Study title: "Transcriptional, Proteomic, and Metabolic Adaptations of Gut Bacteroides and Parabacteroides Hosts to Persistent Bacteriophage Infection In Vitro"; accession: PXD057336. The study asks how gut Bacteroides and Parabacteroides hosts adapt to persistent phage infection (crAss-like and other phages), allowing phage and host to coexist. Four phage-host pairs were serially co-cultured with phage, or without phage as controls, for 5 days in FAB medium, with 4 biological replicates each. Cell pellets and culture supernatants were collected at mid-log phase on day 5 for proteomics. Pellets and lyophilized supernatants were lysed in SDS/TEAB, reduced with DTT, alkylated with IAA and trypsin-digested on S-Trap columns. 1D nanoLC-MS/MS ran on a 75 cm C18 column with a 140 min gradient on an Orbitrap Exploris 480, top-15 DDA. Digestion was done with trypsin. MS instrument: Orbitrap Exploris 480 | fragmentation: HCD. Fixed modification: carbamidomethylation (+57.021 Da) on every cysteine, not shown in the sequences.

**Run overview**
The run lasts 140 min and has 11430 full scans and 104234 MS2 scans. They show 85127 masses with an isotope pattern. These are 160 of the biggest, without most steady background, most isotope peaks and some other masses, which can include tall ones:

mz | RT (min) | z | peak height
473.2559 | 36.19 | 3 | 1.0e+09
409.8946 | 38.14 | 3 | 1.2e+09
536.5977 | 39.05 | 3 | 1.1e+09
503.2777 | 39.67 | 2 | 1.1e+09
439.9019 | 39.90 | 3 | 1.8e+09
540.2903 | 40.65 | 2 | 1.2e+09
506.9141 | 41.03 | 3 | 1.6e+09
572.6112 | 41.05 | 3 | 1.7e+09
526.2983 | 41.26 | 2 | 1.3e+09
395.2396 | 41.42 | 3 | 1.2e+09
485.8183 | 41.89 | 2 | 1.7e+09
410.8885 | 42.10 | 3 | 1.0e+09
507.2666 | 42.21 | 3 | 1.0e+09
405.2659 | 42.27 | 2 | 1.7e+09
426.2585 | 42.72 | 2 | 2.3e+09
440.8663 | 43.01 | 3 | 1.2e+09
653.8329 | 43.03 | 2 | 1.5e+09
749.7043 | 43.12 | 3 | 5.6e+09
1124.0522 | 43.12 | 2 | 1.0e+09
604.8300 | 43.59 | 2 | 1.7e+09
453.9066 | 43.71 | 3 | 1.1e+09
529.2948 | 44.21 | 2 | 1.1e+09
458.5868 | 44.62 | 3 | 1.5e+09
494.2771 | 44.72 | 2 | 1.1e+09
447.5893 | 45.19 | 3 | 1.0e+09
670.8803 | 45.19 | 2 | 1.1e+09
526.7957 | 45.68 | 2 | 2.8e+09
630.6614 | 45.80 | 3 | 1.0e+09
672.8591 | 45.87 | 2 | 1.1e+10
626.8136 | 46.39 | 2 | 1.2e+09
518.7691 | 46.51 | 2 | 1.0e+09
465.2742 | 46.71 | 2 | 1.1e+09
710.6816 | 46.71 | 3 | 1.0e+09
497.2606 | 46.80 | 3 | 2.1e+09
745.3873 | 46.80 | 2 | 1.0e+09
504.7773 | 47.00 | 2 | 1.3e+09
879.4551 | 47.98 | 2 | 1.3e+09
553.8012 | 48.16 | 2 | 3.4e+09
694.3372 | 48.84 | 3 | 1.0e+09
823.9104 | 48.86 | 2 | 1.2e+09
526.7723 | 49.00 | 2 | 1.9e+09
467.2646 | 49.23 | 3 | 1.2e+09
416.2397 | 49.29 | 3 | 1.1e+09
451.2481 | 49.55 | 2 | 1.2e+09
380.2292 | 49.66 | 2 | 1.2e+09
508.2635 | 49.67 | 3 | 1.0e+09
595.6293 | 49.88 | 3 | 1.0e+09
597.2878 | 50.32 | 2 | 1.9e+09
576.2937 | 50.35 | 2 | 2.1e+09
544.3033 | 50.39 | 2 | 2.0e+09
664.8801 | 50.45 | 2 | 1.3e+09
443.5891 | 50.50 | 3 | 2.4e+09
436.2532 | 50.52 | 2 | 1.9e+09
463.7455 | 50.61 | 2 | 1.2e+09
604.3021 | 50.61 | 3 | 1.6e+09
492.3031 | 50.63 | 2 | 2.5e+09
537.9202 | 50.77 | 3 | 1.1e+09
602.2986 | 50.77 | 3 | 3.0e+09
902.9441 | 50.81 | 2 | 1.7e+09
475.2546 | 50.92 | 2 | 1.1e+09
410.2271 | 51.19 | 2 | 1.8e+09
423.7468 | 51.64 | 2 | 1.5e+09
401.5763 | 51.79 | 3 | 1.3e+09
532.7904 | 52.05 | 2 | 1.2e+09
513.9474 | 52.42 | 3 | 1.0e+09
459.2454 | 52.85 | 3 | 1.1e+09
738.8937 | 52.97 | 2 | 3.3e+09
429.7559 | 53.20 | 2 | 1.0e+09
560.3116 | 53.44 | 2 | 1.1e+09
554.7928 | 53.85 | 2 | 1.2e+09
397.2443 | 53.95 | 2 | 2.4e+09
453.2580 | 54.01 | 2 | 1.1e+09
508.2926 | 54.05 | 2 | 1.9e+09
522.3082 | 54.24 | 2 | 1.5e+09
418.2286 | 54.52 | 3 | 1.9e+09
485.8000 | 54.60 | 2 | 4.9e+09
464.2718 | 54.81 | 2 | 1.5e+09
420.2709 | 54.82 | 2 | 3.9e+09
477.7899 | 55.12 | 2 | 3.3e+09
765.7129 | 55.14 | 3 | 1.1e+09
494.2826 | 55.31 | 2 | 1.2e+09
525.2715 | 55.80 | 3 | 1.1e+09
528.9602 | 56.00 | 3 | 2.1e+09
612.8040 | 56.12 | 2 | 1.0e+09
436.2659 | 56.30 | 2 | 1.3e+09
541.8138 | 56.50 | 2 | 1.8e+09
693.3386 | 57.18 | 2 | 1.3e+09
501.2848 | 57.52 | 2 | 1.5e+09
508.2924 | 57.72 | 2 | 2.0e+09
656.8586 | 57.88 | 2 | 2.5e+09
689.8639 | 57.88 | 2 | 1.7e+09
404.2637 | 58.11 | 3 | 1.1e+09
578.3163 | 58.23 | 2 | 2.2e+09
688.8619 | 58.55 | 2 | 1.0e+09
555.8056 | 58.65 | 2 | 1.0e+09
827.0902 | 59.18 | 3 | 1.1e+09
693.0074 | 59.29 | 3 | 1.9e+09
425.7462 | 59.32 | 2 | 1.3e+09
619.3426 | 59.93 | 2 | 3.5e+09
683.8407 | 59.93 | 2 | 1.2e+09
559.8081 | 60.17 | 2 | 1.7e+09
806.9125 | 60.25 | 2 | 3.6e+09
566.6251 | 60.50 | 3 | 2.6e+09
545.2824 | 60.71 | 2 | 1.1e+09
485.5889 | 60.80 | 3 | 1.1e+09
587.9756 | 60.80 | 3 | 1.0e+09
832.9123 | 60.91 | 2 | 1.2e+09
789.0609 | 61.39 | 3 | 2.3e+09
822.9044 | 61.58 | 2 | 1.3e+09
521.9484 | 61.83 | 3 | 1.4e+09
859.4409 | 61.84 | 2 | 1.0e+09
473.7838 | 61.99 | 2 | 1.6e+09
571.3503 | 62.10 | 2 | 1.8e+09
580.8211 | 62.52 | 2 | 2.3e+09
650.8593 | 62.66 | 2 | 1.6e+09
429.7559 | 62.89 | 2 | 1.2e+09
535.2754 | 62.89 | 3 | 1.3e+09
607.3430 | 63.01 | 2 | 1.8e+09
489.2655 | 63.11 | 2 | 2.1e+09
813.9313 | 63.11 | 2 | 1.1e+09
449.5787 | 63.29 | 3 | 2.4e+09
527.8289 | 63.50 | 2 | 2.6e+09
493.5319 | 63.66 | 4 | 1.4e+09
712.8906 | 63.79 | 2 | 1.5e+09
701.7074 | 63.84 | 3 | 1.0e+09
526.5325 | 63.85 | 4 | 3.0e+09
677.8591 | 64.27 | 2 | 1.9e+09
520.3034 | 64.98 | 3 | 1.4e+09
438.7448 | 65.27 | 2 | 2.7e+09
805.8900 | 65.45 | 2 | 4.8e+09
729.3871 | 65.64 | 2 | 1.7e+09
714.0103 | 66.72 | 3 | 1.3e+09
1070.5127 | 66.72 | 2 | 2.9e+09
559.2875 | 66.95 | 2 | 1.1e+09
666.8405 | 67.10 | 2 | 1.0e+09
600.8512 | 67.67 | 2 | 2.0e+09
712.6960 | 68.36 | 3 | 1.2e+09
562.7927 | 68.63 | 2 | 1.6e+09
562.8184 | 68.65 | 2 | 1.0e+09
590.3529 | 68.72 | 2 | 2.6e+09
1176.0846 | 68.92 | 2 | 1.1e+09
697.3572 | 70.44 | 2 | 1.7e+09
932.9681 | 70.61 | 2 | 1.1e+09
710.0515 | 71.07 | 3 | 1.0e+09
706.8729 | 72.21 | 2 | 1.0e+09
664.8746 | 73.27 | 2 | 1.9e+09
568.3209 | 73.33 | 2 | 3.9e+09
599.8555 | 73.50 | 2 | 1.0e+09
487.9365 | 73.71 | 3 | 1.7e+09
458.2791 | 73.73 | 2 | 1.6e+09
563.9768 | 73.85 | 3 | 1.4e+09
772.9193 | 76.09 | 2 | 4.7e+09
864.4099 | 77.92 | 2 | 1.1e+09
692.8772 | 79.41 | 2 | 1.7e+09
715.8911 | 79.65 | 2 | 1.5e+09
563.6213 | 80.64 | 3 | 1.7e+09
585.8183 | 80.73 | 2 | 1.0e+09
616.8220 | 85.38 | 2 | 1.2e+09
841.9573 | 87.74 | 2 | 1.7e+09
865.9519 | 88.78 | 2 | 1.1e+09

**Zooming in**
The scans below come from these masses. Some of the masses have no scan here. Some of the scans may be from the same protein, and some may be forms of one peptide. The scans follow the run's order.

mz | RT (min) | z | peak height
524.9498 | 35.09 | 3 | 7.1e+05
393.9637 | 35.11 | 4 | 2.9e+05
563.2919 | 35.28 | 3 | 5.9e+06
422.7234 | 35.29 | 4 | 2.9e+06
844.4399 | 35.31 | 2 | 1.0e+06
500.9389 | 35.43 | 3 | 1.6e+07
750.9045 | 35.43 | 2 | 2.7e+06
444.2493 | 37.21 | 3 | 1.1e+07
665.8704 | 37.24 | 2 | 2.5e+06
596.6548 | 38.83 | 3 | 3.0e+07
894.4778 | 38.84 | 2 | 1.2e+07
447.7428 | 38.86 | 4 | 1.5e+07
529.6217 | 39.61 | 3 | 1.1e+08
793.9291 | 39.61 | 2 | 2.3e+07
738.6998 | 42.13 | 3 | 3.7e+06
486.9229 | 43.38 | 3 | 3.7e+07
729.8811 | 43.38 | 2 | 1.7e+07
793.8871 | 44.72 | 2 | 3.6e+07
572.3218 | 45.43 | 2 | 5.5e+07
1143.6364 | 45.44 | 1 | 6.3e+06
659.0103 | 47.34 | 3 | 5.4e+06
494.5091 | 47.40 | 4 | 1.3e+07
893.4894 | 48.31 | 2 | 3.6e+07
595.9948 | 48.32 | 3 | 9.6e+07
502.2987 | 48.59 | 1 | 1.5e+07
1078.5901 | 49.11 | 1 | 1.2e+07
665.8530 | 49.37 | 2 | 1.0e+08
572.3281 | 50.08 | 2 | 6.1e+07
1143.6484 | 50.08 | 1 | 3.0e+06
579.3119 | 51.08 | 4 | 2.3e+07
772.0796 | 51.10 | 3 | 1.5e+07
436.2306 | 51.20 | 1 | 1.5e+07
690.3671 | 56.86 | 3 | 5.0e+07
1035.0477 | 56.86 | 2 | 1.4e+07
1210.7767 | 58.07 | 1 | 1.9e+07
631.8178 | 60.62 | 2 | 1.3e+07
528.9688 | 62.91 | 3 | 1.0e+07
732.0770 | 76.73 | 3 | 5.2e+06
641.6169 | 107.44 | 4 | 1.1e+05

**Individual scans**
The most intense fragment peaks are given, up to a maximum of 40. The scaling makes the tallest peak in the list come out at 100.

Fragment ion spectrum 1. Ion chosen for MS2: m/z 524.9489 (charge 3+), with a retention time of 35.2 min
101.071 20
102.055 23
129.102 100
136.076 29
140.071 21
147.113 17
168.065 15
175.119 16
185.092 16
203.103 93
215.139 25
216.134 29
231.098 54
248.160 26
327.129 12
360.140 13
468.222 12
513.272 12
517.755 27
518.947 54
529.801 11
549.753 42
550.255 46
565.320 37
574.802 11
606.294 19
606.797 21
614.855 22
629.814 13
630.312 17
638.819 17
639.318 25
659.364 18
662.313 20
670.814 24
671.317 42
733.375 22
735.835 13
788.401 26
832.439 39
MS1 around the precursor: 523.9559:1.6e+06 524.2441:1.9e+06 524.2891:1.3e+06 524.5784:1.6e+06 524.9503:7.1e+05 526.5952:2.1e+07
Interpreted peaks: 101.071: imm(Q); 102.055: a1; 175.119: y1; 327.129: b3-H2O; 518.947: precursor-H2O+++; 529.801: y9++; 565.320: y10++; 614.855: y11++
Interpretation: ESQVAKAEAEKNIR
Estimated confidence: 90%
Protein: Flotillin family protein (DW712_13210, A0A414L938, Bacteroides intestinalis)

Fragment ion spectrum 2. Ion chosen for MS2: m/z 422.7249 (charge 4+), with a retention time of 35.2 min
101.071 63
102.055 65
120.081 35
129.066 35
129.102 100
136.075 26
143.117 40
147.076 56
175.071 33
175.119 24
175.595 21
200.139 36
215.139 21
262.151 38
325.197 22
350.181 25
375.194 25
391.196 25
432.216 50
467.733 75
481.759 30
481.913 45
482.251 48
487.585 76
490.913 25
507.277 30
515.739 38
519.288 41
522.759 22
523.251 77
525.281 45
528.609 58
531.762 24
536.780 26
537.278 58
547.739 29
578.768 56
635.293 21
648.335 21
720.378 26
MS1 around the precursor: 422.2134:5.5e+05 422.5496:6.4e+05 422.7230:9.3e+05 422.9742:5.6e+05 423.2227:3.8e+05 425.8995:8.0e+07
Interpreted peaks: 101.071: imm(Q); 102.055: imm(E); 175.119: y1; 200.139: a2; 262.151: y2; 375.194: y6++; 391.196: y3; 432.216: y7++; 467.733: y8++; 487.585: y12+++; 519.288: y4; 522.759: y9-H2O++; 523.251: y9-NH3++; 525.281: y13+++; 531.762: y9++; 648.335: y5
Interpretation: NIRIEQANTEKESR
Estimated confidence: 99%
Protein: Flotillin family protein (DW712_13210, A0A414L938, Bacteroides intestinalis)

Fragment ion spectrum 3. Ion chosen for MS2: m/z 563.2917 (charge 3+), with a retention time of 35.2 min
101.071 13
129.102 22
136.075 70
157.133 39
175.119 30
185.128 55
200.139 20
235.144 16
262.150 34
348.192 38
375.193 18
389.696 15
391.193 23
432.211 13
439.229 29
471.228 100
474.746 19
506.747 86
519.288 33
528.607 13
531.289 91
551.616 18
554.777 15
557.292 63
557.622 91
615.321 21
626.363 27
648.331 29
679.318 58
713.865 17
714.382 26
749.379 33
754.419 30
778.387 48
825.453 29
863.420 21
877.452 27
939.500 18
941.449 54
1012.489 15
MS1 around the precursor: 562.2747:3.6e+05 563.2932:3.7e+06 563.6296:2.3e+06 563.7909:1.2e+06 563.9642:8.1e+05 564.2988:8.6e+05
Same neutral mass as scan 2, in a different charge state and at about the same time. The peaks in common include that scan's y1, y2, y3, y4, y5, y6++ and y7++.
Interpreted peaks: 101.071: imm(Q); 175.119: y1; 200.139: a2; 262.150: y2; 375.193: y6++; 391.193: y3; 432.211: y7++; 519.288: y4; 557.292: precursor-H2O+++; 557.622: precursor-NH3+++; 626.363: b5; 648.331: y5; 713.865: b12++; 749.379: y6; 754.419: b6; 825.453: b7; 863.420: y7; 939.500: b8
Interpretation: NIRIEQANTEKESR
Estimated confidence: 90%
Protein: Flotillin family protein (DW712_13210, A0A414L938, Bacteroides intestinalis)
Looks chimeric with: IAYVNKM(+15.99)DR (2+), giving 185.128: b2; 348.192: b3; 679.318: y5; 778.387: y6; 941.449: y7; 1012.489: y8

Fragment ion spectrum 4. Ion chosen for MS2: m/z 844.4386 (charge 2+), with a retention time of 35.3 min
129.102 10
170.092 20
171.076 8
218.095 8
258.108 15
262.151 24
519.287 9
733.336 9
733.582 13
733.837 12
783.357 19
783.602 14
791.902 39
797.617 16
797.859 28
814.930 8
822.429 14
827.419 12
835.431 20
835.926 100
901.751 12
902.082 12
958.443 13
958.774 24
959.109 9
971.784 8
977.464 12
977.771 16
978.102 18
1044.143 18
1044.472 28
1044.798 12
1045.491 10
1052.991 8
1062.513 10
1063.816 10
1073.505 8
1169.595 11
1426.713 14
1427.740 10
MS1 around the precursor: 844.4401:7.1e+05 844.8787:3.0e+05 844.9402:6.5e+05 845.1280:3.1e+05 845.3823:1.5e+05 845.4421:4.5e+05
Interpreted peaks: 262.151: y2; 519.287: y4; 835.431: precursor-H2O++; 835.926: precursor-NH3++; 1045.491: y9-NH3; 1062.513: y9; 1169.595: b10; 1426.713: b12
Interpretation: NIRIEQANTEKESR
Estimated confidence: 60%
Protein: Flotillin family protein (DW712_13210, A0A414L938, Bacteroides intestinalis), if the peptide is right

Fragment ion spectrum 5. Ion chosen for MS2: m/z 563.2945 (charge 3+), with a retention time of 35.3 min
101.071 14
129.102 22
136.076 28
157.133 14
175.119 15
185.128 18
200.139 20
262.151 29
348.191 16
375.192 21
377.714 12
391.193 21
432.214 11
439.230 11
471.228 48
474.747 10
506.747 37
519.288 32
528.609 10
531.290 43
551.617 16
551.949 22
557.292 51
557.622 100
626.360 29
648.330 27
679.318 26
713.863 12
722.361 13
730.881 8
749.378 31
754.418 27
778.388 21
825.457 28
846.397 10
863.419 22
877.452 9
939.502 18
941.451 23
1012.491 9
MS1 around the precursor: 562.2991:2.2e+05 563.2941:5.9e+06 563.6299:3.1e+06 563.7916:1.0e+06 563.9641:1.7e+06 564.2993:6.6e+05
The same precursor as scan 3 and at about the same time. Recurring here: scan 3's y2, y3, y4, y5, y6, y6++, y7 and y7++.
Interpreted peaks: 101.071: imm(Q); 175.119: y1; 200.139: a2; 262.151: y2; 375.192: y6++; 377.714: b6++; 391.193: y3; 432.214: y7++; 519.288: y4; 557.292: precursor-H2O+++; 557.622: precursor-NH3+++; 626.360: b5; 648.330: y5; 713.863: b12++; 722.361: y12-NH3++; 730.881: y12++; 749.378: y6; 754.418: b6; 825.457: b7; 846.397: y7-NH3; 863.419: y7; 939.502: b8
Interpretation: NIRIEQANTEKESR
Estimated confidence: 99%
Protein: Flotillin family protein (DW712_13210, A0A414L938, Bacteroides intestinalis)
Looks chimeric with: IAYVNKM(+15.99)DR (2+), giving 185.128: b2; 348.191: b3; 679.318: y5; 778.388: y6; 941.451: y7; 1012.491: y8

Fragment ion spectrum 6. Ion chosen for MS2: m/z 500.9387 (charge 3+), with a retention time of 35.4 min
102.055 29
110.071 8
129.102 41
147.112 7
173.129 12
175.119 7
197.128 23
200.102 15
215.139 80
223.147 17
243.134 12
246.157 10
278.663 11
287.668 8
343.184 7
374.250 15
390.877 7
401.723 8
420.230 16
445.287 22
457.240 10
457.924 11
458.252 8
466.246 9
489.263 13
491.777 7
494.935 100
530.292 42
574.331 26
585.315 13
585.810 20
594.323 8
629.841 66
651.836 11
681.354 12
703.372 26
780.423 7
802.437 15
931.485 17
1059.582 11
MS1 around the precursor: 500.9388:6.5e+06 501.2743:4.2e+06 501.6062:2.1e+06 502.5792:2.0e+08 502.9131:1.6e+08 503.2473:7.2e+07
Interpreted peaks: 102.055: a1; 175.119: y1; 200.102: int AQ; 215.139: a2; 223.147: y4++; 243.134: b2; 246.157: y2; 278.663: y5-H2O++; 287.668: y5++; 343.184: y6-H2O++; 374.250: y3; 401.723: y7++; 420.230: y11+++; 445.287: y4; 457.240: y8-H2O++; 457.924: y12+++; 466.246: y8++; 494.935: precursor-H2O+++; 530.292: y9++; 574.331: y5; 585.315: y10-H2O++; 585.810: y10-NH3++; 594.323: y10++; 629.841: y11++; 681.354: b6-H2O; 703.372: y6; 780.423: b7-H2O; 802.437: y7; 931.485: y8; 1059.582: y9
Interpretation: EIAQKEVEEAKAR
Estimated confidence: 99%
Protein: Flotillin family protein (DW712_13210, A0A414L938, Bacteroides intestinalis)

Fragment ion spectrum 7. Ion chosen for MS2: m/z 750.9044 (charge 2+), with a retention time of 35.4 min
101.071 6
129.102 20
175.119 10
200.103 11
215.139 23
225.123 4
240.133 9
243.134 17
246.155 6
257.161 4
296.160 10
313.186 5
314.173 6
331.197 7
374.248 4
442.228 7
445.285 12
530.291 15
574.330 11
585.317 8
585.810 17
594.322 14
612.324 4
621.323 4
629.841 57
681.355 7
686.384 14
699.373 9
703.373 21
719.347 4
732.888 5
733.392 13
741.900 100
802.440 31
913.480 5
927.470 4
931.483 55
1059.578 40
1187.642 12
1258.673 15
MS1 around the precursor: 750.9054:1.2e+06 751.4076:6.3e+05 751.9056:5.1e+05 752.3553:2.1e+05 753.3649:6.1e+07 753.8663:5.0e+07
Same neutral mass as scan 6, in a different charge state and at about the same time. Recurring here: scan 6's y5, y6, y7, y8, y9, y9++, y10++ and y11++.
Interpreted peaks: 101.071: imm(Q); 175.119: y1; 200.103: int AQ; 215.139: a2; 225.123: b2-H2O; 243.134: b2; 246.155: y2; 257.161: int QK; 296.160: b3-H2O; 313.186: int IAQ; 314.173: b3; 374.248: y3; 442.228: b4; 445.285: y4; 530.291: y9++; 574.330: y5; 585.317: y10-H2O++; 585.810: y10-NH3++; 594.322: y10++; 621.323: y11-NH3++; 629.841: y11++; 681.355: b6-H2O; 686.384: y12++; 699.373: b6; 703.373: y6; 741.900: precursor-H2O++; 802.440: y7; 913.480: y8-H2O; 927.470: b8; 931.483: y8; 1059.578: y9; 1187.642: y10; 1258.673: y11
Interpretation: EIAQKEVEEAKAR
Estimated confidence: 99%
Protein: Flotillin family protein (DW712_13210, A0A414L938, Bacteroides intestinalis)

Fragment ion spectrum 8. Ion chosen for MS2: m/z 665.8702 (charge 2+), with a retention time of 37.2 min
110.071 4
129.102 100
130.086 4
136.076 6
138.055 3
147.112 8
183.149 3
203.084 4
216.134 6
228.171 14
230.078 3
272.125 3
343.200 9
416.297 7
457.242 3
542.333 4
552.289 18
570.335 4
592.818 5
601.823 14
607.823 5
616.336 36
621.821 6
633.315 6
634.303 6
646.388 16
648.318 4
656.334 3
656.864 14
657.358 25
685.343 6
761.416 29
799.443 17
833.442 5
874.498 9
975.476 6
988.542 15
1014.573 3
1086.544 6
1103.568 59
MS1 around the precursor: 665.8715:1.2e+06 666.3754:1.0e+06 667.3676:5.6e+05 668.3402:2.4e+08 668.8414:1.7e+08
Interpreted peaks: 129.102: y1-H2O; 130.086: y1-NH3; 147.112: y1; 228.171: b2; 230.078: int DN; 343.200: b3; 416.297: y3; 457.242: b4; 552.289: y9++; 592.818: b10++; 607.823: y10-NH3++; 616.336: y10++; 646.388: y5; 656.864: precursor-H2O++; 657.358: precursor-NH3++; 761.416: y6; 874.498: y7; 988.542: y8; 1086.544: y9-NH3; 1103.568: y9
Interpretation: VKDNIDTELRK
Estimated confidence: 99%
Protein: Flotillin family protein (DW712_13210, A0A414L938, Bacteroides intestinalis)

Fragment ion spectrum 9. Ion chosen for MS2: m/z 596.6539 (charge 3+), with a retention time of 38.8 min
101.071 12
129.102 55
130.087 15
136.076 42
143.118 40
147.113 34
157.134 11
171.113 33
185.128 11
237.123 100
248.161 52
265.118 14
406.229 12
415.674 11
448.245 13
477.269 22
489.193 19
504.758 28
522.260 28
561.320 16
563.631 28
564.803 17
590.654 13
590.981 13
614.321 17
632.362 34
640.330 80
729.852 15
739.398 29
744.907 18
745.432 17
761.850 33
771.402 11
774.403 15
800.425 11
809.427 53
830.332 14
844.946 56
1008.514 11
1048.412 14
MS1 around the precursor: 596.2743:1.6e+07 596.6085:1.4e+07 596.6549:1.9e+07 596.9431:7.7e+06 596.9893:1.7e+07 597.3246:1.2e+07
Interpreted peaks: 101.071: imm(Q); 129.102: y1-H2O; 130.087: y1-NH3; 143.118: a2; 147.113: y1; 157.134: int IA-CO; 171.113: b2; 185.128: int IA; 248.161: y2; 448.245: y4; 522.260: b9++; 561.320: y5; 563.631: y15+++; 590.654: precursor-H2O+++; 590.981: precursor-NH3+++; 614.321: b11++; 632.362: y6; 744.907: y13++; 800.425: b7; 809.427: y14++; 844.946: y15++
Interpretation: VAETRKDQDIAIAETK
Estimated confidence: 99%
Protein: Flotillin family protein (DW712_13210, A0A414L938, Bacteroides intestinalis)
Looks chimeric with: TYGGHGEQM(+15.99)AVYASTAK (3+), giving 265.118: b2; 406.229: y4; 477.269: y5; 640.330: y6; 739.398: y7; 1048.412: b10

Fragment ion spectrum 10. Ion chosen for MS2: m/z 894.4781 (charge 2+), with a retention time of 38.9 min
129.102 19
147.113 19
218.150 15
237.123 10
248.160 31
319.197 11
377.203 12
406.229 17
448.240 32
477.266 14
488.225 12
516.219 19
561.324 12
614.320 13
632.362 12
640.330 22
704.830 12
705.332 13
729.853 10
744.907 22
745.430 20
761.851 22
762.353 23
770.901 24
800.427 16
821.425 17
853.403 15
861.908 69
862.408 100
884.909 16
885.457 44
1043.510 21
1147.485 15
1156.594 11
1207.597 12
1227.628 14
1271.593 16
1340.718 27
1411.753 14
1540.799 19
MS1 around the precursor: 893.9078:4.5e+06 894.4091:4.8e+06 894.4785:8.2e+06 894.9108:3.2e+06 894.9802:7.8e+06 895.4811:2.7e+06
The same neutral mass as scan 9, at another charge and at about the same time. The peaks in common include scan 9's b7, b11++, y1, y2, y4, y5, y6 and y13++.
Interpreted peaks: 129.102: y1-H2O; 147.113: y1; 248.160: y2; 377.203: y3; 448.240: y4; 561.324: y5; 614.320: b11++; 632.362: y6; 744.907: y13++; 770.901: b14++; 800.427: b7; 821.425: b15++; 1043.510: b9; 1156.594: b10; 1227.628: b11; 1340.718: b12; 1411.753: b13; 1540.799: b14
Interpretation: VAETRKDQDIAIAETK
Estimated confidence: 99%
Protein: Flotillin family protein (DW712_13210, A0A414L938, Bacteroides intestinalis)
Looks chimeric with: TYGGHGEQM(+15.99)AVYASTAK (2+), giving 218.150: y2; 319.197: y3; 406.229: y4; 477.266: y5; 516.219: b5; 640.330: y6; 1147.485: b11; 1271.593: y12

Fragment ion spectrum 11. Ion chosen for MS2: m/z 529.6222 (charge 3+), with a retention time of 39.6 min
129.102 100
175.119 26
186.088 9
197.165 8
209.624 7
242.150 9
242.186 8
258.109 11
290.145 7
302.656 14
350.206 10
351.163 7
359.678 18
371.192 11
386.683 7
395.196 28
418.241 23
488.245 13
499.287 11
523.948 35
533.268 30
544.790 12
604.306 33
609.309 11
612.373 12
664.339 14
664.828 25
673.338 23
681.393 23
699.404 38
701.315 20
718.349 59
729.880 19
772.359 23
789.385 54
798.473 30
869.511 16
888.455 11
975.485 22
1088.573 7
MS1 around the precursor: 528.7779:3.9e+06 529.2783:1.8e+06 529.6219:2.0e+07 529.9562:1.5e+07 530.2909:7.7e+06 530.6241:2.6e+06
Interpreted peaks: 175.119: y1; 186.088: int AN; 209.624: y3++; 242.150: int LQ; 242.186: b2; 258.109: int QE; 290.145: y2; 302.656: y5++; 350.206: b6++; 351.163: y6-NH3++; 359.678: y6++; 371.192: int LQE; 386.683: y7-NH3++; 395.196: y7++; 418.241: y3; 488.245: y9++; 499.287: b4; 523.948: precursor-NH3+++; 533.268: y4; 544.790: y10++; 604.306: y5; 609.309: y11++; 612.373: b5; 664.339: y12-H2O++; 664.828: y12-NH3++; 673.338: y12++; 681.393: b6-H2O; 699.404: b6; 701.315: y6-NH3; 718.349: y6; 729.880: y13++; 772.359: y7-NH3; 789.385: y7; 798.473: b7; 869.511: b8; 888.455: y8; 975.485: y9; 1088.573: y10
Interpretation: KLQEISVANADKDR
Estimated confidence: 99%
Protein: Flotillin family protein (DW712_13210, A0A414L938, Bacteroides intestinalis)

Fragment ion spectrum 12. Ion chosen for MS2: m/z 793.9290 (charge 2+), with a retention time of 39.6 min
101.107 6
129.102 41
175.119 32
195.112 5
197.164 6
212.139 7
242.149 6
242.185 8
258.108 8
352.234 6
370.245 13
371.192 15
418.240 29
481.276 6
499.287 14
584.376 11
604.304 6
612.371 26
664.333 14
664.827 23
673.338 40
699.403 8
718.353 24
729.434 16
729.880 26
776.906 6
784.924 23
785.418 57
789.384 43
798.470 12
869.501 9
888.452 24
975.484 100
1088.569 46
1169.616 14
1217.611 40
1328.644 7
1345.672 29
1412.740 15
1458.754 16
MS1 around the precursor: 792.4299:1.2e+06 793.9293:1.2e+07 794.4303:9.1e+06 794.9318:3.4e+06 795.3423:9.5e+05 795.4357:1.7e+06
The same neutral mass as scan 11, at another charge and at about the same time. Recurring here: scan 11's y5, y6, y7, y8, y9, y10, y12++ and y13++.
Interpreted peaks: 101.107: a1; 175.119: y1; 242.149: int LQ; 242.185: b2; 258.108: int QE; 352.234: b3-H2O; 370.245: b3; 371.192: int LQE; 418.240: y3; 481.276: b4-H2O; 499.287: b4; 584.376: a5; 604.304: y5; 612.371: b5; 664.333: y12-H2O++; 664.827: y12-NH3++; 673.338: y12++; 699.403: b6; 718.353: y6; 729.880: y13++; 784.924: precursor-H2O++; 785.418: precursor-NH3++; 789.384: y7; 798.470: b7; 869.501: b8; 888.452: y8; 975.484: y9; 1088.569: y10; 1169.616: b11; 1217.611: y11; 1328.644: y12-NH3; 1345.672: y12; 1412.740: b13; 1458.754: y13
Interpretation: KLQEISVANADKDR
Estimated confidence: 99%
Protein: Flotillin family protein (DW712_13210, A0A414L938, Bacteroides intestinalis)

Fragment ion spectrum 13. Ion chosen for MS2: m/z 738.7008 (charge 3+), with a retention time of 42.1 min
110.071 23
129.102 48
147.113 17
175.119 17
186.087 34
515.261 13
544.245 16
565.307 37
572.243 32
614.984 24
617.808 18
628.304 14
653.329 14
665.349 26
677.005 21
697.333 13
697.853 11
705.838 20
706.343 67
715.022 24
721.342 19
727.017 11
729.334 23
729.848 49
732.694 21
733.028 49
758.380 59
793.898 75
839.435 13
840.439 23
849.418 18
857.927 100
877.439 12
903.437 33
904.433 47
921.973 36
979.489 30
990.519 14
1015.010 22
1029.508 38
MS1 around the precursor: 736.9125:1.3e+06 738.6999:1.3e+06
Interpreted peaks: 175.119: y1; 186.087: b2; 565.307: y11++; 628.304: b6; 653.329: y19+++; 665.349: y13++; 677.005: y20+++; 715.022: y21+++; 732.694: precursor-H2O+++; 733.028: precursor-NH3+++; 758.380: y15++; 793.898: y16++; 849.418: y17-NH3++; 857.927: y17++; 921.973: y18++; 979.489: y19++; 1015.010: y20++
Interpretation: ANADKQAGEAEARSEAAVQAAR
Estimated confidence: 90%
Protein: Flotillin family protein (DW712_13210, A0A414L938, Bacteroides intestinalis)

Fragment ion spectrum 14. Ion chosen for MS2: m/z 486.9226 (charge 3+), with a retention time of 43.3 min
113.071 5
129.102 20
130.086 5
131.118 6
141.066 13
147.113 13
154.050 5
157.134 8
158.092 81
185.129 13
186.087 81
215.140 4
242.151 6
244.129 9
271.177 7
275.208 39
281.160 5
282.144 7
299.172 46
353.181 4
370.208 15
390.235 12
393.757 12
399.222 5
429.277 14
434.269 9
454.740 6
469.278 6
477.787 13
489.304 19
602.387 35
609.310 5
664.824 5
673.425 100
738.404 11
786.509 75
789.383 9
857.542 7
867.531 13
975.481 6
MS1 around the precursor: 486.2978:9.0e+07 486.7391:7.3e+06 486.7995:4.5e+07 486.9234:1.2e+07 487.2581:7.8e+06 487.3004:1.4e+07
Relative to scan 12, this peptide measures about 128.10 Da lighter. Recurring here: scan 12's y7 and y9. Moved by the same mass: that scan's b3 to 242.151 (b2 here).
Interpreted peaks: 158.092: y1-NH3; 242.151: b2; 353.181: b3-H2O; 609.310: y11++; 664.824: y12-NH3++; 789.383: y7; 975.481: y9
Interpretation: LQEISVANADKDR
Estimated confidence: 90%
Protein: Flotillin family protein (DW712_13210, A0A414L938, Bacteroides intestinalis)
Looks chimeric with: NALALVDKK (2+), giving 147.113: y1; 186.087: b2; 275.208: y2; 299.172: b3; 370.208: b4; 390.235: y3; 489.304: y4; 602.387: y5; 673.425: y6; 786.509: y7; 857.542: y8

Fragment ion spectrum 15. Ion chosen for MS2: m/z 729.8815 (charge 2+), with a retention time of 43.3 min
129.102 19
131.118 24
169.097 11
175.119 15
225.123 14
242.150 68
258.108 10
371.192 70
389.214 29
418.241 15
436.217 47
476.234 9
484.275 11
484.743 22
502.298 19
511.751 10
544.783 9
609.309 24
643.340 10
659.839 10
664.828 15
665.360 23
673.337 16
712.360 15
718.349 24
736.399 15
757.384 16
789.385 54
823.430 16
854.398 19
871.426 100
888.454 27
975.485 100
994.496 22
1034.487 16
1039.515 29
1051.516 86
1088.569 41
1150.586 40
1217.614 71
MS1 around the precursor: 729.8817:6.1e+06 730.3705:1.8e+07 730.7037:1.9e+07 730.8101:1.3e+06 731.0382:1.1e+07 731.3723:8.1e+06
The same neutral mass as scan 14, at another charge and at about the same time. The peaks in common include scan 14's b2, y7, y9 and y11++.
Interpreted peaks: 175.119: y1; 225.123: b2-NH3; 242.150: b2; 258.108: int QE; 371.192: b3; 418.241: y3; 436.217: y8-NH3++; 484.275: b4; 544.783: y10++; 609.309: y11++; 664.828: y12-NH3++; 673.337: y12++; 718.349: y6; 789.385: y7; 871.426: y8-NH3; 888.454: y8; 975.485: y9; 1088.569: y10; 1217.614: y11
Interpretation: LQEISVANADKDR
Estimated confidence: 99%
Protein: Flotillin family protein (DW712_13210, A0A414L938, Bacteroides intestinalis)
Looks chimeric with: KNVTAENNPAVGGNSAYINQK (3+), giving 389.214: y3; 502.298: y4; 643.340: b6; 665.360: y5; 736.399: y6; 757.384: b7; 823.430: y7; 994.496: y9; 1039.515: b10; 1051.516: y10; 1150.586: y11

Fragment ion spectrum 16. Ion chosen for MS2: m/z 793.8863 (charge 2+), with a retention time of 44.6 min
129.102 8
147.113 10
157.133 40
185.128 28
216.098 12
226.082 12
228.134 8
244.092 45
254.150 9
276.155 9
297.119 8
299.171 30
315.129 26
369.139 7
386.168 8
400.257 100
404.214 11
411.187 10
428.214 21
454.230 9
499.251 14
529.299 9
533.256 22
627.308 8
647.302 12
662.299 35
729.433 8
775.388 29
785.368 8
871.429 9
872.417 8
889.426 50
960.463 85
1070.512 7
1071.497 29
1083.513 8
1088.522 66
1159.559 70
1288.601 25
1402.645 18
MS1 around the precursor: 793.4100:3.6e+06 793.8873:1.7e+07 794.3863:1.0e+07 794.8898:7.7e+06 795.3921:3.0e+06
Interpreted peaks: 129.102: y1-H2O; 147.113: y1; 157.133: a2; 185.128: b2; 216.098: int NE-CO; 226.082: int NE-H2O; 228.134: int LN; 244.092: int NE; 276.155: y2; 297.119: int NEA-H2O; 299.171: b3; 315.129: int NEA; 404.214: y3; 411.187: b4-NH3; 428.214: b4; 499.251: b5; 533.256: y4; 627.308: b6; 662.299: y5; 775.388: y6; 785.368: precursor-NH3++; 889.426: y7; 960.463: y8; 1070.512: y9-H2O; 1071.497: y9-NH3; 1088.522: y9; 1159.559: y10; 1288.601: y11; 1402.645: y12
Interpretation: ALNEAQANIEEQEK
Estimated confidence: 99%
Protein: Flotillin family protein (DW712_13210, A0A414L938, Bacteroides intestinalis)

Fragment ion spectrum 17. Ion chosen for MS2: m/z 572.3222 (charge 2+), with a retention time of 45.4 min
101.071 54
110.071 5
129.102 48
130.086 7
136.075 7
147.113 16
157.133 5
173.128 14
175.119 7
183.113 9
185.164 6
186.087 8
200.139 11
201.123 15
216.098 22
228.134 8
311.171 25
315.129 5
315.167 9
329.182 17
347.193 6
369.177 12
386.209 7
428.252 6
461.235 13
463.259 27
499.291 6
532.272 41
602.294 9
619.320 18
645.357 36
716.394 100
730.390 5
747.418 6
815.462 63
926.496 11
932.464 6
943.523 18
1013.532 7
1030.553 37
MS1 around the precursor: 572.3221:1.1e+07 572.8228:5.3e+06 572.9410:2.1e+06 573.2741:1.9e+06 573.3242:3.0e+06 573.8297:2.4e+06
Interpreted peaks: 101.071: imm(Q); 129.102: y1-H2O; 130.086: y1-NH3; 147.113: y1; 173.128: a2; 183.113: b2-H2O; 186.087: int AN; 200.139: int QV-CO; 201.123: b2; 216.098: int SQ; 228.134: int QV; 311.171: b3-H2O; 315.129: int NAE; 315.167: int SQV; 329.182: b3; 347.193: y3; 428.252: b4; 461.235: y4; 463.259: y9-H2O++; 499.291: b5; 532.272: y5; 645.357: y6; 716.394: y7; 815.462: y8; 926.496: y9-NH3; 943.523: y9; 1013.532: y10-NH3; 1030.553: y10
Interpretation: ISQVAIANAEK
Estimated confidence: 99%
Protein: Flotillin family protein (DW712_13210, A0A414L938, Bacteroides intestinalis)

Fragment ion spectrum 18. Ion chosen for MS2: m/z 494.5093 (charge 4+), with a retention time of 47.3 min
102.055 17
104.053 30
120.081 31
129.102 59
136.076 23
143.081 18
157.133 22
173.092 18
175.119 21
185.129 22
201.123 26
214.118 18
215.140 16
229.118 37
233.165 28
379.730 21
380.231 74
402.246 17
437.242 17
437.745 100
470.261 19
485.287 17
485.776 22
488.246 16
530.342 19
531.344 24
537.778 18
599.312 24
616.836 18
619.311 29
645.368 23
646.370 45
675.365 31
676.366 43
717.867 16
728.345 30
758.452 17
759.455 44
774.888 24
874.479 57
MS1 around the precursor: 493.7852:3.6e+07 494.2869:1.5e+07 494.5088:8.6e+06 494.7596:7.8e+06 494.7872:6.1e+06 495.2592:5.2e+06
Interpreted peaks: 102.055: imm(E); 104.053: imm(M); 129.102: y1-H2O; 157.133: a2; 185.129: b2; 616.836: y11++; 717.867: y13++; 774.888: y14++
Interpretation: IAELNSDMEIKQAEAGKK
Estimated confidence: 60%
Protein: Flotillin family protein (DW712_13210, A0A414L938, Bacteroides intestinalis), if the peptide is right
Looks chimeric with: IDLDKLNR (2+), giving 175.119: y1; 229.118: b2; 402.246: y3; 530.342: y4; 645.368: y5; 758.452: y6

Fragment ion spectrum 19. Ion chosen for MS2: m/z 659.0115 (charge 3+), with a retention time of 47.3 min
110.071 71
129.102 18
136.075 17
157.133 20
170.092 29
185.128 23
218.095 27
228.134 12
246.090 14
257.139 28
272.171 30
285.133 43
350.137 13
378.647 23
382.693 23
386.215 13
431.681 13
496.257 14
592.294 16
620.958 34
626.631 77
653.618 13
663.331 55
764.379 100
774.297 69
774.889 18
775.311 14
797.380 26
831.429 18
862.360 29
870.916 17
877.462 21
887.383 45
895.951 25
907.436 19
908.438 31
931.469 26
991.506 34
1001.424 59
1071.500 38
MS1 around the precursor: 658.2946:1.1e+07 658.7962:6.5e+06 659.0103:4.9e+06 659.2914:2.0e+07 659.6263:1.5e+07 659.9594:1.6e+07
Interpreted peaks: 129.102: y1-H2O; 157.133: a2; 185.128: b2; 774.889: y14++; 831.429: y15++; 895.951: y16++; 931.469: y17++
Interpretation: IAELNSDMEIKQAEAGKK
Estimated confidence: 60%
Protein: Flotillin family protein (DW712_13210, A0A414L938, Bacteroides intestinalis), if the peptide is right

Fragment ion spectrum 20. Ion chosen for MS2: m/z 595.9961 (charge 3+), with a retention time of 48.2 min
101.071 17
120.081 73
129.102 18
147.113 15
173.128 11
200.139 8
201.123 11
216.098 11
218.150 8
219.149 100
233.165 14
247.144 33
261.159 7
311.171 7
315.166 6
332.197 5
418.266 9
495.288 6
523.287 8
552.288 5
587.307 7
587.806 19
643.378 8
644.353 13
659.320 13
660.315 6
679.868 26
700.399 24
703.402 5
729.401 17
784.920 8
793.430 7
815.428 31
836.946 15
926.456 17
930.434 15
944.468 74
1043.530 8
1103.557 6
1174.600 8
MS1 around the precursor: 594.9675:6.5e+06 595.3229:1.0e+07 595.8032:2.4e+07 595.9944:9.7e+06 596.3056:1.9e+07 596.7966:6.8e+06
Compared with scan 17, the neutral mass is about 642.34 Da heavier. The peaks in common include that scan's b2 and y1. Shifted by that mass: that scan's y5 to 1174.600 (y11 here).
Interpreted peaks: 101.071: imm(Q); 129.102: y1-H2O; 147.113: y1; 173.128: a2; 200.139: y2-H2O; 201.123: b2; 218.150: y2; 311.171: b3-H2O; 315.166: int SQV; 552.288: y10++; 587.806: y11++; 644.353: y12++; 679.868: y13++; 729.401: y14++; 784.920: b15++; 793.430: y15++; 836.946: y16++; 1174.600: y11
Interpretation: ISQVAIANAEKESQVAK
Estimated confidence: 99%
Protein: Flotillin family protein (DW712_13210, A0A414L938, Bacteroides intestinalis)

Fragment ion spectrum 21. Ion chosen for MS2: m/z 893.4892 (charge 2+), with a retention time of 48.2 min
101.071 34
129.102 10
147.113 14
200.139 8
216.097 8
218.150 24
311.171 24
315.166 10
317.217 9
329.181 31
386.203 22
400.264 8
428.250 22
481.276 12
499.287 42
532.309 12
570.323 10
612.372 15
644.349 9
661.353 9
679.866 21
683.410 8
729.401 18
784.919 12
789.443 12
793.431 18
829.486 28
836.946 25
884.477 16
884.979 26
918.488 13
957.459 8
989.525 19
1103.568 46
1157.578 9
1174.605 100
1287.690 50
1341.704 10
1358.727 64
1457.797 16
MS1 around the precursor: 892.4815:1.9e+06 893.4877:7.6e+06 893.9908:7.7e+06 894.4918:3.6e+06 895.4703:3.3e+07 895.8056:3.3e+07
Same neutral mass as scan 20, at another charge and at about the same time. Recurring here: that scan's y1, y2, y11, y12++, y13++, y14++, y15++ and y16++.
Interpreted peaks: 101.071: imm(Q); 129.102: y1-H2O; 147.113: y1; 200.139: y2-H2O; 216.097: int SQ; 218.150: y2; 311.171: b3-H2O; 315.166: int SQV; 317.217: y3; 329.181: b3; 386.203: int SQVA; 428.250: b4; 481.276: b5-H2O; 499.287: b5; 532.309: y5; 612.372: b6; 644.349: y12++; 661.353: y6; 679.866: y13++; 683.410: b7; 729.401: y14++; 784.919: b15++; 789.443: y7; 793.431: y15++; 836.946: y16++; 884.477: precursor-H2O++; 884.979: precursor-NH3++; 918.488: y8; 989.525: y9; 1103.568: y10; 1157.578: y11-NH3; 1174.605: y11; 1287.690: y12; 1341.704: b13; 1358.727: y13; 1457.797: y14
Interpretation: ISQVAIANAEKESQVAK
Estimated confidence: 99%
Protein: Flotillin family protein (DW712_13210, A0A414L938, Bacteroides intestinalis)

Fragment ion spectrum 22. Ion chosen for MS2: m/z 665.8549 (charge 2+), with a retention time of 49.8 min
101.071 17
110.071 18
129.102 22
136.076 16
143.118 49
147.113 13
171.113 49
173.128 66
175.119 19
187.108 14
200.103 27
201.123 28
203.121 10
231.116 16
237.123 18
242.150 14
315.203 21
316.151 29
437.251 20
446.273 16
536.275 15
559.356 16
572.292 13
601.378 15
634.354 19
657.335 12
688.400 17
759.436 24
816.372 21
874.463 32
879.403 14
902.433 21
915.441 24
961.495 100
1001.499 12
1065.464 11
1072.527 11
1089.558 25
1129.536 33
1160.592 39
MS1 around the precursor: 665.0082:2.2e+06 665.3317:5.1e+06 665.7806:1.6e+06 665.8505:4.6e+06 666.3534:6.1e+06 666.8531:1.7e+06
Interpreted peaks: 101.071: imm(Q); 143.118: a2; 171.113: b2; 173.128: int VT-CO; 175.119: y1; 200.103: int AQ; 201.123: int VT; 242.150: b3; 446.273: y4; 536.275: y10-H2O++; 559.356: y5; 657.335: precursor-NH3++; 688.400: y6; 759.436: y7; 874.463: y8; 961.495: y9; 1072.527: y10-NH3; 1089.558: y10; 1160.592: y11
Interpretation: AVAQSDAELAVTR
Estimated confidence: 99%
Protein: Flotillin family protein (DW712_13210, A0A414L938, Bacteroides intestinalis)

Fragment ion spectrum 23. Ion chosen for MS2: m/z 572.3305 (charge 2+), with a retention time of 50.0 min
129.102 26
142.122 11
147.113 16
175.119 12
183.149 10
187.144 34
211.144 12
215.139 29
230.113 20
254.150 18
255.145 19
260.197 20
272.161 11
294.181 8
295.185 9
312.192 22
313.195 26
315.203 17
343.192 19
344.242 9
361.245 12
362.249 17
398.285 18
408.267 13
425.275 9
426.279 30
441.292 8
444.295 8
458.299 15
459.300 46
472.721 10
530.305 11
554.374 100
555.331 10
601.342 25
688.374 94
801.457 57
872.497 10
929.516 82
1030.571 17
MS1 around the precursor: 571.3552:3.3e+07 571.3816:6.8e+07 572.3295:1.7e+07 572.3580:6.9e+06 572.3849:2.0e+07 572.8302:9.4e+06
Interpreted peaks: 175.119: y1; 187.144: a2; 215.139: b2; 230.113: int TGA; 254.150: b3-H2O; 272.161: b3; 530.305: y4; 601.342: y5; 688.374: y6; 801.457: y7; 872.497: y8; 929.516: y9; 1030.571: y10
Interpretation: LTGALSAQNIR
Estimated confidence: 99%
Protein: Flotillin family protein (DW712_13210, A0A414L938, Bacteroides intestinalis)

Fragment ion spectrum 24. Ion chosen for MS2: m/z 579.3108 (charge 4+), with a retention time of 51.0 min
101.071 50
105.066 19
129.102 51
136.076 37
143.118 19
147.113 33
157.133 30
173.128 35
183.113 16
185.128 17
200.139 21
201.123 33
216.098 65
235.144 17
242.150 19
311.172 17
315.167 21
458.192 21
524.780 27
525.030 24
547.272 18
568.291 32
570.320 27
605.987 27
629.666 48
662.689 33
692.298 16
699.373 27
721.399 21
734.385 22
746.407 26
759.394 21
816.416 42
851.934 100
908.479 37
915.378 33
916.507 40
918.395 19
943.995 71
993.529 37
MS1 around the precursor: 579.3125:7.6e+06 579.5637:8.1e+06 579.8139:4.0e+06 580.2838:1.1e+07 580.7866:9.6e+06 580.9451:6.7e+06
Compared with scan 20, the neutral mass is about 528.25 Da heavier. The peaks in common include scan 20's b2 and y1. Moved by the same mass, divided by the ion's charge: that scan's y2 to 746.407 (y7 here), y10++ to 816.416 (y15++ here), y11++ to 851.934 (y16++ here), y12++ to 908.479 (y17++ here), y13++ to 943.995 (y18++ here).
Interpreted peaks: 101.071: imm(Q); 129.102: y1-H2O; 147.113: y1; 157.133: int AI-CO; 173.128: a2; 183.113: b2-H2O; 185.128: int AI; 200.139: int AK; 201.123: b2; 216.098: int SQ; 311.172: b3-H2O; 315.167: int SQV; 547.272: y5; 568.291: y16+++; 605.987: y17+++; 629.666: y18+++; 662.689: y19+++; 734.385: y21+++; 746.407: y7; 759.394: y14++; 816.416: y15++; 851.934: y16++; 908.479: y17++; 943.995: y18++; 993.529: y19++
Interpretation: ISQVAIANAEKESQVAKAEAEK
Estimated confidence: 99%
Protein: Flotillin family protein (DW712_13210, A0A414L938, Bacteroides intestinalis)

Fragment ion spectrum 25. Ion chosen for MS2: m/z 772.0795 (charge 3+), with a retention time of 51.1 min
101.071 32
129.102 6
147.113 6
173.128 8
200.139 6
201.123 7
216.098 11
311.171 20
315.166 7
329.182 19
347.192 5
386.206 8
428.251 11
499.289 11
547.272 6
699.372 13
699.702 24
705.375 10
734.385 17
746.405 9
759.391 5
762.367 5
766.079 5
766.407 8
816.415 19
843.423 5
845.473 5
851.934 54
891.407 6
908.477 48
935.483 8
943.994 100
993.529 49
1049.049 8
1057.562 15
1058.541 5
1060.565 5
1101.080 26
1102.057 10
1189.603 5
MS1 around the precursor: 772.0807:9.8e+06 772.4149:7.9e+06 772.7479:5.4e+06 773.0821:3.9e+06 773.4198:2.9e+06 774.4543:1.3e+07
Same neutral mass as scan 24, at another charge and at about the same time. Recurring here: that scan's y7, y14++, y15++, y16++, y17++, y18++, y19++ and y21+++.
Interpreted peaks: 101.071: imm(Q); 129.102: y1-H2O; 147.113: y1; 173.128: a2; 200.139: int AK; 201.123: b2; 216.098: int SQ; 311.171: b3-H2O; 315.166: int SQV; 329.182: b3; 347.192: y3; 386.206: int SQVA; 428.251: b4; 499.289: b5; 547.272: y5; 705.375: y20+++; 734.385: y21+++; 746.405: y7; 759.391: y14++; 766.079: precursor-H2O+++; 766.407: precursor-NH3+++; 816.415: y15++; 843.423: y16-NH3++; 845.473: y8; 851.934: y16++; 908.477: y17++; 935.483: y18-NH3++; 943.994: y18++; 993.529: y19++; 1049.049: y20-NH3++; 1057.562: y20++; 1060.565: y10; 1101.080: y21++; 1189.603: y11
Interpretation: ISQVAIANAEKESQVAKAEAEK
Estimated confidence: 99%
Protein: Flotillin family protein (DW712_13210, A0A414L938, Bacteroides intestinalis)

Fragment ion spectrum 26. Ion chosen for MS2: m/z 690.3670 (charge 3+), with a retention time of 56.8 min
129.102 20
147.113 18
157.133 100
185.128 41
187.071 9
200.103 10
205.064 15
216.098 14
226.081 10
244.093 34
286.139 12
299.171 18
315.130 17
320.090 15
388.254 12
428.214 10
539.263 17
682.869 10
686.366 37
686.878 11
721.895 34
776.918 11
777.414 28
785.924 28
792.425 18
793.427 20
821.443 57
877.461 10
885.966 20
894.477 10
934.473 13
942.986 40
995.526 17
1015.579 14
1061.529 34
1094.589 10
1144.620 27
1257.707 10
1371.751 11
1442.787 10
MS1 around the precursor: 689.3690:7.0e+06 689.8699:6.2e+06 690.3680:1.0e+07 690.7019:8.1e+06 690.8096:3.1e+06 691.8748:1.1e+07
Compared with scan 16, this peptide measures about 482.32 Da heavier. The peaks in common include that scan's b2, b3, b4 and y1. Shifted by that mass: scan 16's y4 to 1015.579 (y9 here), y5 to 1144.620 (y10 here), y6 to 1257.707 (y11 here), y7 to 1371.751 (y12 here), y8 to 1442.787 (y13 here).
Interpreted peaks: 129.102: y1-H2O; 147.113: y1; 157.133: a2; 185.128: b2; 200.103: int AQ; 216.098: int NE-CO; 226.081: int NE-H2O; 244.093: int NE; 299.171: b3; 315.130: int NEA; 388.254: y4; 428.214: b4; 721.895: y13++; 776.918: y14-H2O++; 777.414: y14-NH3++; 785.924: y14++; 821.443: y15++; 885.966: y16++; 934.473: y17-NH3++; 942.986: y17++; 1015.579: y9; 1144.620: y10; 1257.707: y11; 1371.751: y12; 1442.787: y13
Interpretation: ALNEAQANIEEQEKLGAIK
Estimated confidence: 99%
Protein: Flotillin family protein (DW712_13210, A0A414L938, Bacteroides intestinalis)

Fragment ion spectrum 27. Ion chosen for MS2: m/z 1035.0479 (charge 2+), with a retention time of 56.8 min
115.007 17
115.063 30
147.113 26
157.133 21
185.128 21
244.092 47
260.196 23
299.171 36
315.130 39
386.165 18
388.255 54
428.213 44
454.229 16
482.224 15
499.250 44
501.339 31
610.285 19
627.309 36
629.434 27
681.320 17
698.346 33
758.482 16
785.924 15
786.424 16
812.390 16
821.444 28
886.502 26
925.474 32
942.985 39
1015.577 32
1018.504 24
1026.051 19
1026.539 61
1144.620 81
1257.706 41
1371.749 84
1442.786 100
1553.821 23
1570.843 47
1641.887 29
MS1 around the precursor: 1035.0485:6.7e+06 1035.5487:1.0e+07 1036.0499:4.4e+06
Same neutral mass as scan 26, at another charge and at about the same time. Shared peaks include that scan's y9, y10, y11, y12, y13, y14++, y15++ and y17++.
Interpreted peaks: 147.113: y1; 157.133: a2; 185.128: b2; 244.092: int NE; 260.196: y2; 299.171: b3; 315.130: int NEA; 388.255: y4; 428.213: b4; 482.224: b5-NH3; 499.250: b5; 501.339: y5; 610.285: b6-NH3; 627.309: b6; 629.434: y6; 681.320: b7-NH3; 698.346: b7; 758.482: y7; 785.924: y14++; 786.424: y14++ iso1; 812.390: b8; 821.444: y15++; 925.474: b9; 942.985: y17++; 1015.577: y9; 1026.539: precursor-NH3++; 1144.620: y10; 1257.706: y11; 1371.749: y12; 1442.786: y13; 1553.821: y14-NH3; 1570.843: y14; 1641.887: y15
Interpretation: ALNEAQANIEEQEKLGAIK
Estimated confidence: 99%
Protein: Flotillin family protein (DW712_13210, A0A414L938, Bacteroides intestinalis)

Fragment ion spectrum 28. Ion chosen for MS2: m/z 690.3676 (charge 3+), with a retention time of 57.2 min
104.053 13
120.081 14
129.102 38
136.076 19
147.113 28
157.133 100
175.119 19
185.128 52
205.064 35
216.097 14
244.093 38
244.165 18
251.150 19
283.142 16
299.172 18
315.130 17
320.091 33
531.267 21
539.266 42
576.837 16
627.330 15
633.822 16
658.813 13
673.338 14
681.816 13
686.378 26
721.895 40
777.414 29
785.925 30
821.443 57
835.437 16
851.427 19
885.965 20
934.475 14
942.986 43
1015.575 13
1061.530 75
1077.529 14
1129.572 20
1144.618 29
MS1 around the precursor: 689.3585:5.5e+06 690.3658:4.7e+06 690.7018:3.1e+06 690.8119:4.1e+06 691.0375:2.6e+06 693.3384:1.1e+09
Same neutral mass as scan 27, in a different charge state and at about the same time. Shared peaks include scan 27's b2, b3, y1, y9, y10, y14++, y15++ and y17++.
Interpreted peaks: 129.102: y1-H2O; 147.113: y1; 157.133: a2; 185.128: b2; 216.097: int NE-CO; 244.093: int NE; 299.172: b3; 315.130: int NEA; 686.378: y12++; 721.895: y13++; 777.414: y14-NH3++; 785.925: y14++; 821.443: y15++; 885.965: y16++; 934.475: y17-NH3++; 942.986: y17++; 1015.575: y9; 1144.618: y10
Interpretation: ALNEAQANIEEQEKLGAIK
Estimated confidence: 99%
Protein: Flotillin family protein (DW712_13210, A0A414L938, Bacteroides intestinalis)

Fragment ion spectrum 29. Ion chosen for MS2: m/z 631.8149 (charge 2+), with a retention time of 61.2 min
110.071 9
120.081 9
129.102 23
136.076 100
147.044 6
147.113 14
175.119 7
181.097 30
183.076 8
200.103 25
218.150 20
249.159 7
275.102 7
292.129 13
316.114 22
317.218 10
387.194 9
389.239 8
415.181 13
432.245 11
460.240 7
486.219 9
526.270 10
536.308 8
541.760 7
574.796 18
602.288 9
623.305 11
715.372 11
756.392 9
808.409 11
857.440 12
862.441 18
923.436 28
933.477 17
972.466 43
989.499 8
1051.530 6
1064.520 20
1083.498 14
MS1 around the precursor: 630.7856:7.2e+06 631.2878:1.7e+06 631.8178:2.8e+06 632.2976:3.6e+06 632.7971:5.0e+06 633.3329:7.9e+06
Interpreted peaks: 129.102: y1-H2O; 147.113: y1; 218.150: y2; 317.218: y3; 432.245: y4
Interpretation: KMNAQQEDVAK picked at isotope +1
Estimated confidence: 80%
Looks chimeric with: AQMAFIDTNPR (2+), giving 175.119: y1; 200.103: b2; 602.288: y5; 715.372: y6; 862.441: y7; 933.477: y8; 1064.520: y9

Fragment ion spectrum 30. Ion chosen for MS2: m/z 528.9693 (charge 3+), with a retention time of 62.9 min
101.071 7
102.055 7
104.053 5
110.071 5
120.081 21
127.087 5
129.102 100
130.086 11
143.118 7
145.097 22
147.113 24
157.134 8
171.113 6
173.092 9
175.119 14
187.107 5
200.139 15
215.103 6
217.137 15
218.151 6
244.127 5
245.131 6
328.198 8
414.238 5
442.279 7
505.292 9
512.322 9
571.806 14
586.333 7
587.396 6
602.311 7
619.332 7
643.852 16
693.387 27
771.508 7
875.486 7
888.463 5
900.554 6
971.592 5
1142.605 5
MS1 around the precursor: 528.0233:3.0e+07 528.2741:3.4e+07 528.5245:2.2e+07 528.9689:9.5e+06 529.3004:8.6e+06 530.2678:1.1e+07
Interpreted peaks: 101.071: imm(Q); 102.055: imm(E); 129.102: y1-H2O; 130.086: y1-NH3; 147.113: y1; 414.238: b4; 586.333: y11++; 771.508: y7; 900.554: y8; 971.592: y9
Interpretation: TLAQAEAEAKAIQLK
Estimated confidence: 90%
Protein: a variant or close relative of Flotillin family protein (DW712_13210, A0A414L938, Bacteroides intestinalis)

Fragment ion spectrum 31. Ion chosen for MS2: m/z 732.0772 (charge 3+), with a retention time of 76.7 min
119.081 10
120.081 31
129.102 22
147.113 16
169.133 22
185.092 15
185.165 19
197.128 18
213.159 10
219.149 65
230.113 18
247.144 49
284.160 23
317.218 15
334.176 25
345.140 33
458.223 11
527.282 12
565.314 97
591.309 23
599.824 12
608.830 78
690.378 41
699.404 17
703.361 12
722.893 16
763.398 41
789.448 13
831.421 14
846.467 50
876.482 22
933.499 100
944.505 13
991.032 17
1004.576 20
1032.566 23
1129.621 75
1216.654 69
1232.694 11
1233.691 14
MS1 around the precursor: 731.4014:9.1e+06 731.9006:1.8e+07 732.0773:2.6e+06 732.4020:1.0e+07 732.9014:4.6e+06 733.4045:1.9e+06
Interpreted peaks: 129.102: y1-H2O; 147.113: y1; 185.165: a2; 213.159: b2; 703.361: y7; 831.421: y8; 933.499: y18-H2O++; 944.505: y9; 991.032: y19++; 1232.694: b12-NH3; 1233.691: b12-NH3 iso1
Interpretation: IVPAEVAKQEAILQADAVAEK picked at isotope +1
Estimated confidence: 90%
Protein: Flotillin family protein (DW712_13210, A0A414L938, Bacteroides intestinalis)

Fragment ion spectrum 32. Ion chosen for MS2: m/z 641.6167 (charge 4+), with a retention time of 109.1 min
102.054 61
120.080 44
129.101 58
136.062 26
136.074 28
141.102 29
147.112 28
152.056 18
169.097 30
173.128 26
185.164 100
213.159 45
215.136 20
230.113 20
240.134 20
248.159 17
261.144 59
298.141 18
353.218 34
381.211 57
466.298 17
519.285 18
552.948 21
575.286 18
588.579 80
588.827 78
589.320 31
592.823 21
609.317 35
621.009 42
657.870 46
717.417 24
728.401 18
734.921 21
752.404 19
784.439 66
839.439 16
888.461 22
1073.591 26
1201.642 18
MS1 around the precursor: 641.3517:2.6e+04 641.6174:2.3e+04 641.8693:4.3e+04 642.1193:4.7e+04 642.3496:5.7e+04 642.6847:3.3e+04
Interpreted peaks: 102.054: imm(E); 185.164: a2; 213.159: b2; 588.579: y22++++; 588.827: y22++++ iso1; 592.823: y11-NH3++; 657.870: y12++; 717.417: y6; 728.401: y20+++; 784.439: y22+++; 1073.591: y10; 1201.642: y11
Interpretation: IVPAEVAKQEAILQADAVAEKITR
Estimated confidence: 90%
Protein: Flotillin family protein (DW712_13210, A0A414L938, Bacteroides intestinalis)

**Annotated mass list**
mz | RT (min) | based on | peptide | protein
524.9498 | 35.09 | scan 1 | ESQVAKAEAEKNIR | Flotillin family protein (A0A414L938)
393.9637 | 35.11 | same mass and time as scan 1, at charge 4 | ESQVAKAEAEKNIR | Flotillin family protein (A0A414L938)
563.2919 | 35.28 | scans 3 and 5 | NIRIEQANTEKESR | Flotillin family protein (A0A414L938)
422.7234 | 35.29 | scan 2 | NIRIEQANTEKESR | Flotillin family protein (A0A414L938)
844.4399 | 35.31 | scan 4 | NIRIEQANTEKESR (uncertain) | Flotillin family protein (A0A414L938), if the peptide is right
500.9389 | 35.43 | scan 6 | EIAQKEVEEAKAR | Flotillin family protein (A0A414L938)
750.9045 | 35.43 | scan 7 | EIAQKEVEEAKAR | Flotillin family protein (A0A414L938)
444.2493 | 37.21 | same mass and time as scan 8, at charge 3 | VKDNIDTELRK | Flotillin family protein (A0A414L938)
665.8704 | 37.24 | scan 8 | VKDNIDTELRK | Flotillin family protein (A0A414L938)
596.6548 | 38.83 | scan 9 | VAETRKDQDIAIAETK | Flotillin family protein (A0A414L938)
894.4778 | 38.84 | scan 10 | VAETRKDQDIAIAETK | Flotillin family protein (A0A414L938)
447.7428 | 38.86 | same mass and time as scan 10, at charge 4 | VAETRKDQDIAIAETK | Flotillin family protein (A0A414L938)
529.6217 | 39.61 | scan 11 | KLQEISVANADKDR | Flotillin family protein (A0A414L938)
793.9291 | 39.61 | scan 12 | KLQEISVANADKDR | Flotillin family protein (A0A414L938)
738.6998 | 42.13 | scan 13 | ANADKQAGEAEARSEAAVQAAR | Flotillin family protein (A0A414L938)
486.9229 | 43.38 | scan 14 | LQEISVANADKDR | Flotillin family protein (A0A414L938)
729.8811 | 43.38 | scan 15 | LQEISVANADKDR | Flotillin family protein (A0A414L938)
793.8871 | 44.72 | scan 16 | ALNEAQANIEEQEK | Flotillin family protein (A0A414L938)
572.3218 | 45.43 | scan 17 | ISQVAIANAEK | Flotillin family protein (A0A414L938)
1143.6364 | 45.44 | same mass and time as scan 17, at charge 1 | ISQVAIANAEK | Flotillin family protein (A0A414L938)
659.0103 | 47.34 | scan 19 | IAELNSDMEIKQAEAGKK (uncertain) | Flotillin family protein (A0A414L938), if the peptide is right
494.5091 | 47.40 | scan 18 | IAELNSDMEIKQAEAGKK (uncertain) | Flotillin family protein (A0A414L938), if the peptide is right
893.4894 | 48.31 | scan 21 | ISQVAIANAEKESQVAK | Flotillin family protein (A0A414L938)
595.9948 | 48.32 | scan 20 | ISQVAIANAEKESQVAK | Flotillin family protein (A0A414L938)
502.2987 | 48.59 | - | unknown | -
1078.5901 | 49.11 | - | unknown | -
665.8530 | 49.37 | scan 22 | AVAQSDAELAVTR | Flotillin family protein (A0A414L938)
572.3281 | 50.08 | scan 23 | LTGALSAQNIR | Flotillin family protein (A0A414L938)
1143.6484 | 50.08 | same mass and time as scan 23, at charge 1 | LTGALSAQNIR | Flotillin family protein (A0A414L938)
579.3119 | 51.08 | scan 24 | ISQVAIANAEKESQVAKAEAEK | Flotillin family protein (A0A414L938)
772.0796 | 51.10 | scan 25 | ISQVAIANAEKESQVAKAEAEK | Flotillin family protein (A0A414L938)
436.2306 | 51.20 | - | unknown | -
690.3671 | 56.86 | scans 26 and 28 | ALNEAQANIEEQEKLGAIK | Flotillin family protein (A0A414L938)
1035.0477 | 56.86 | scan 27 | ALNEAQANIEEQEKLGAIK | Flotillin family protein (A0A414L938)
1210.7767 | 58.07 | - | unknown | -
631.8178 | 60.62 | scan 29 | KMNAQQEDVAK picked at isotope +1 (uncertain) | -
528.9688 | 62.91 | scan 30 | TLAQAEAEAKAIQLK | a variant or close relative of Flotillin family protein (A0A414L938)
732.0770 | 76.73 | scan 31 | IVPAEVAKQEAILQADAVAEK picked at isotope +1 | Flotillin family protein (A0A414L938)
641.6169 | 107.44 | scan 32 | IVPAEVAKQEAILQADAVAEKITR | Flotillin family protein (A0A414L938)

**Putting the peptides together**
- Scans 1, 2, 3, 5, 6, 7, 8, 9, 10, 11, 12, 13, 14, 15, 16, 17, 20, 21, 22, 23, 24, 25, 26, 27, 28, 30, 31 and 32: 18 peptides of Flotillin family protein (DW712_13210, A0A414L938, Bacteroides intestinalis) or of its close relatives. Scans 4, 18 and 19 may belong here too.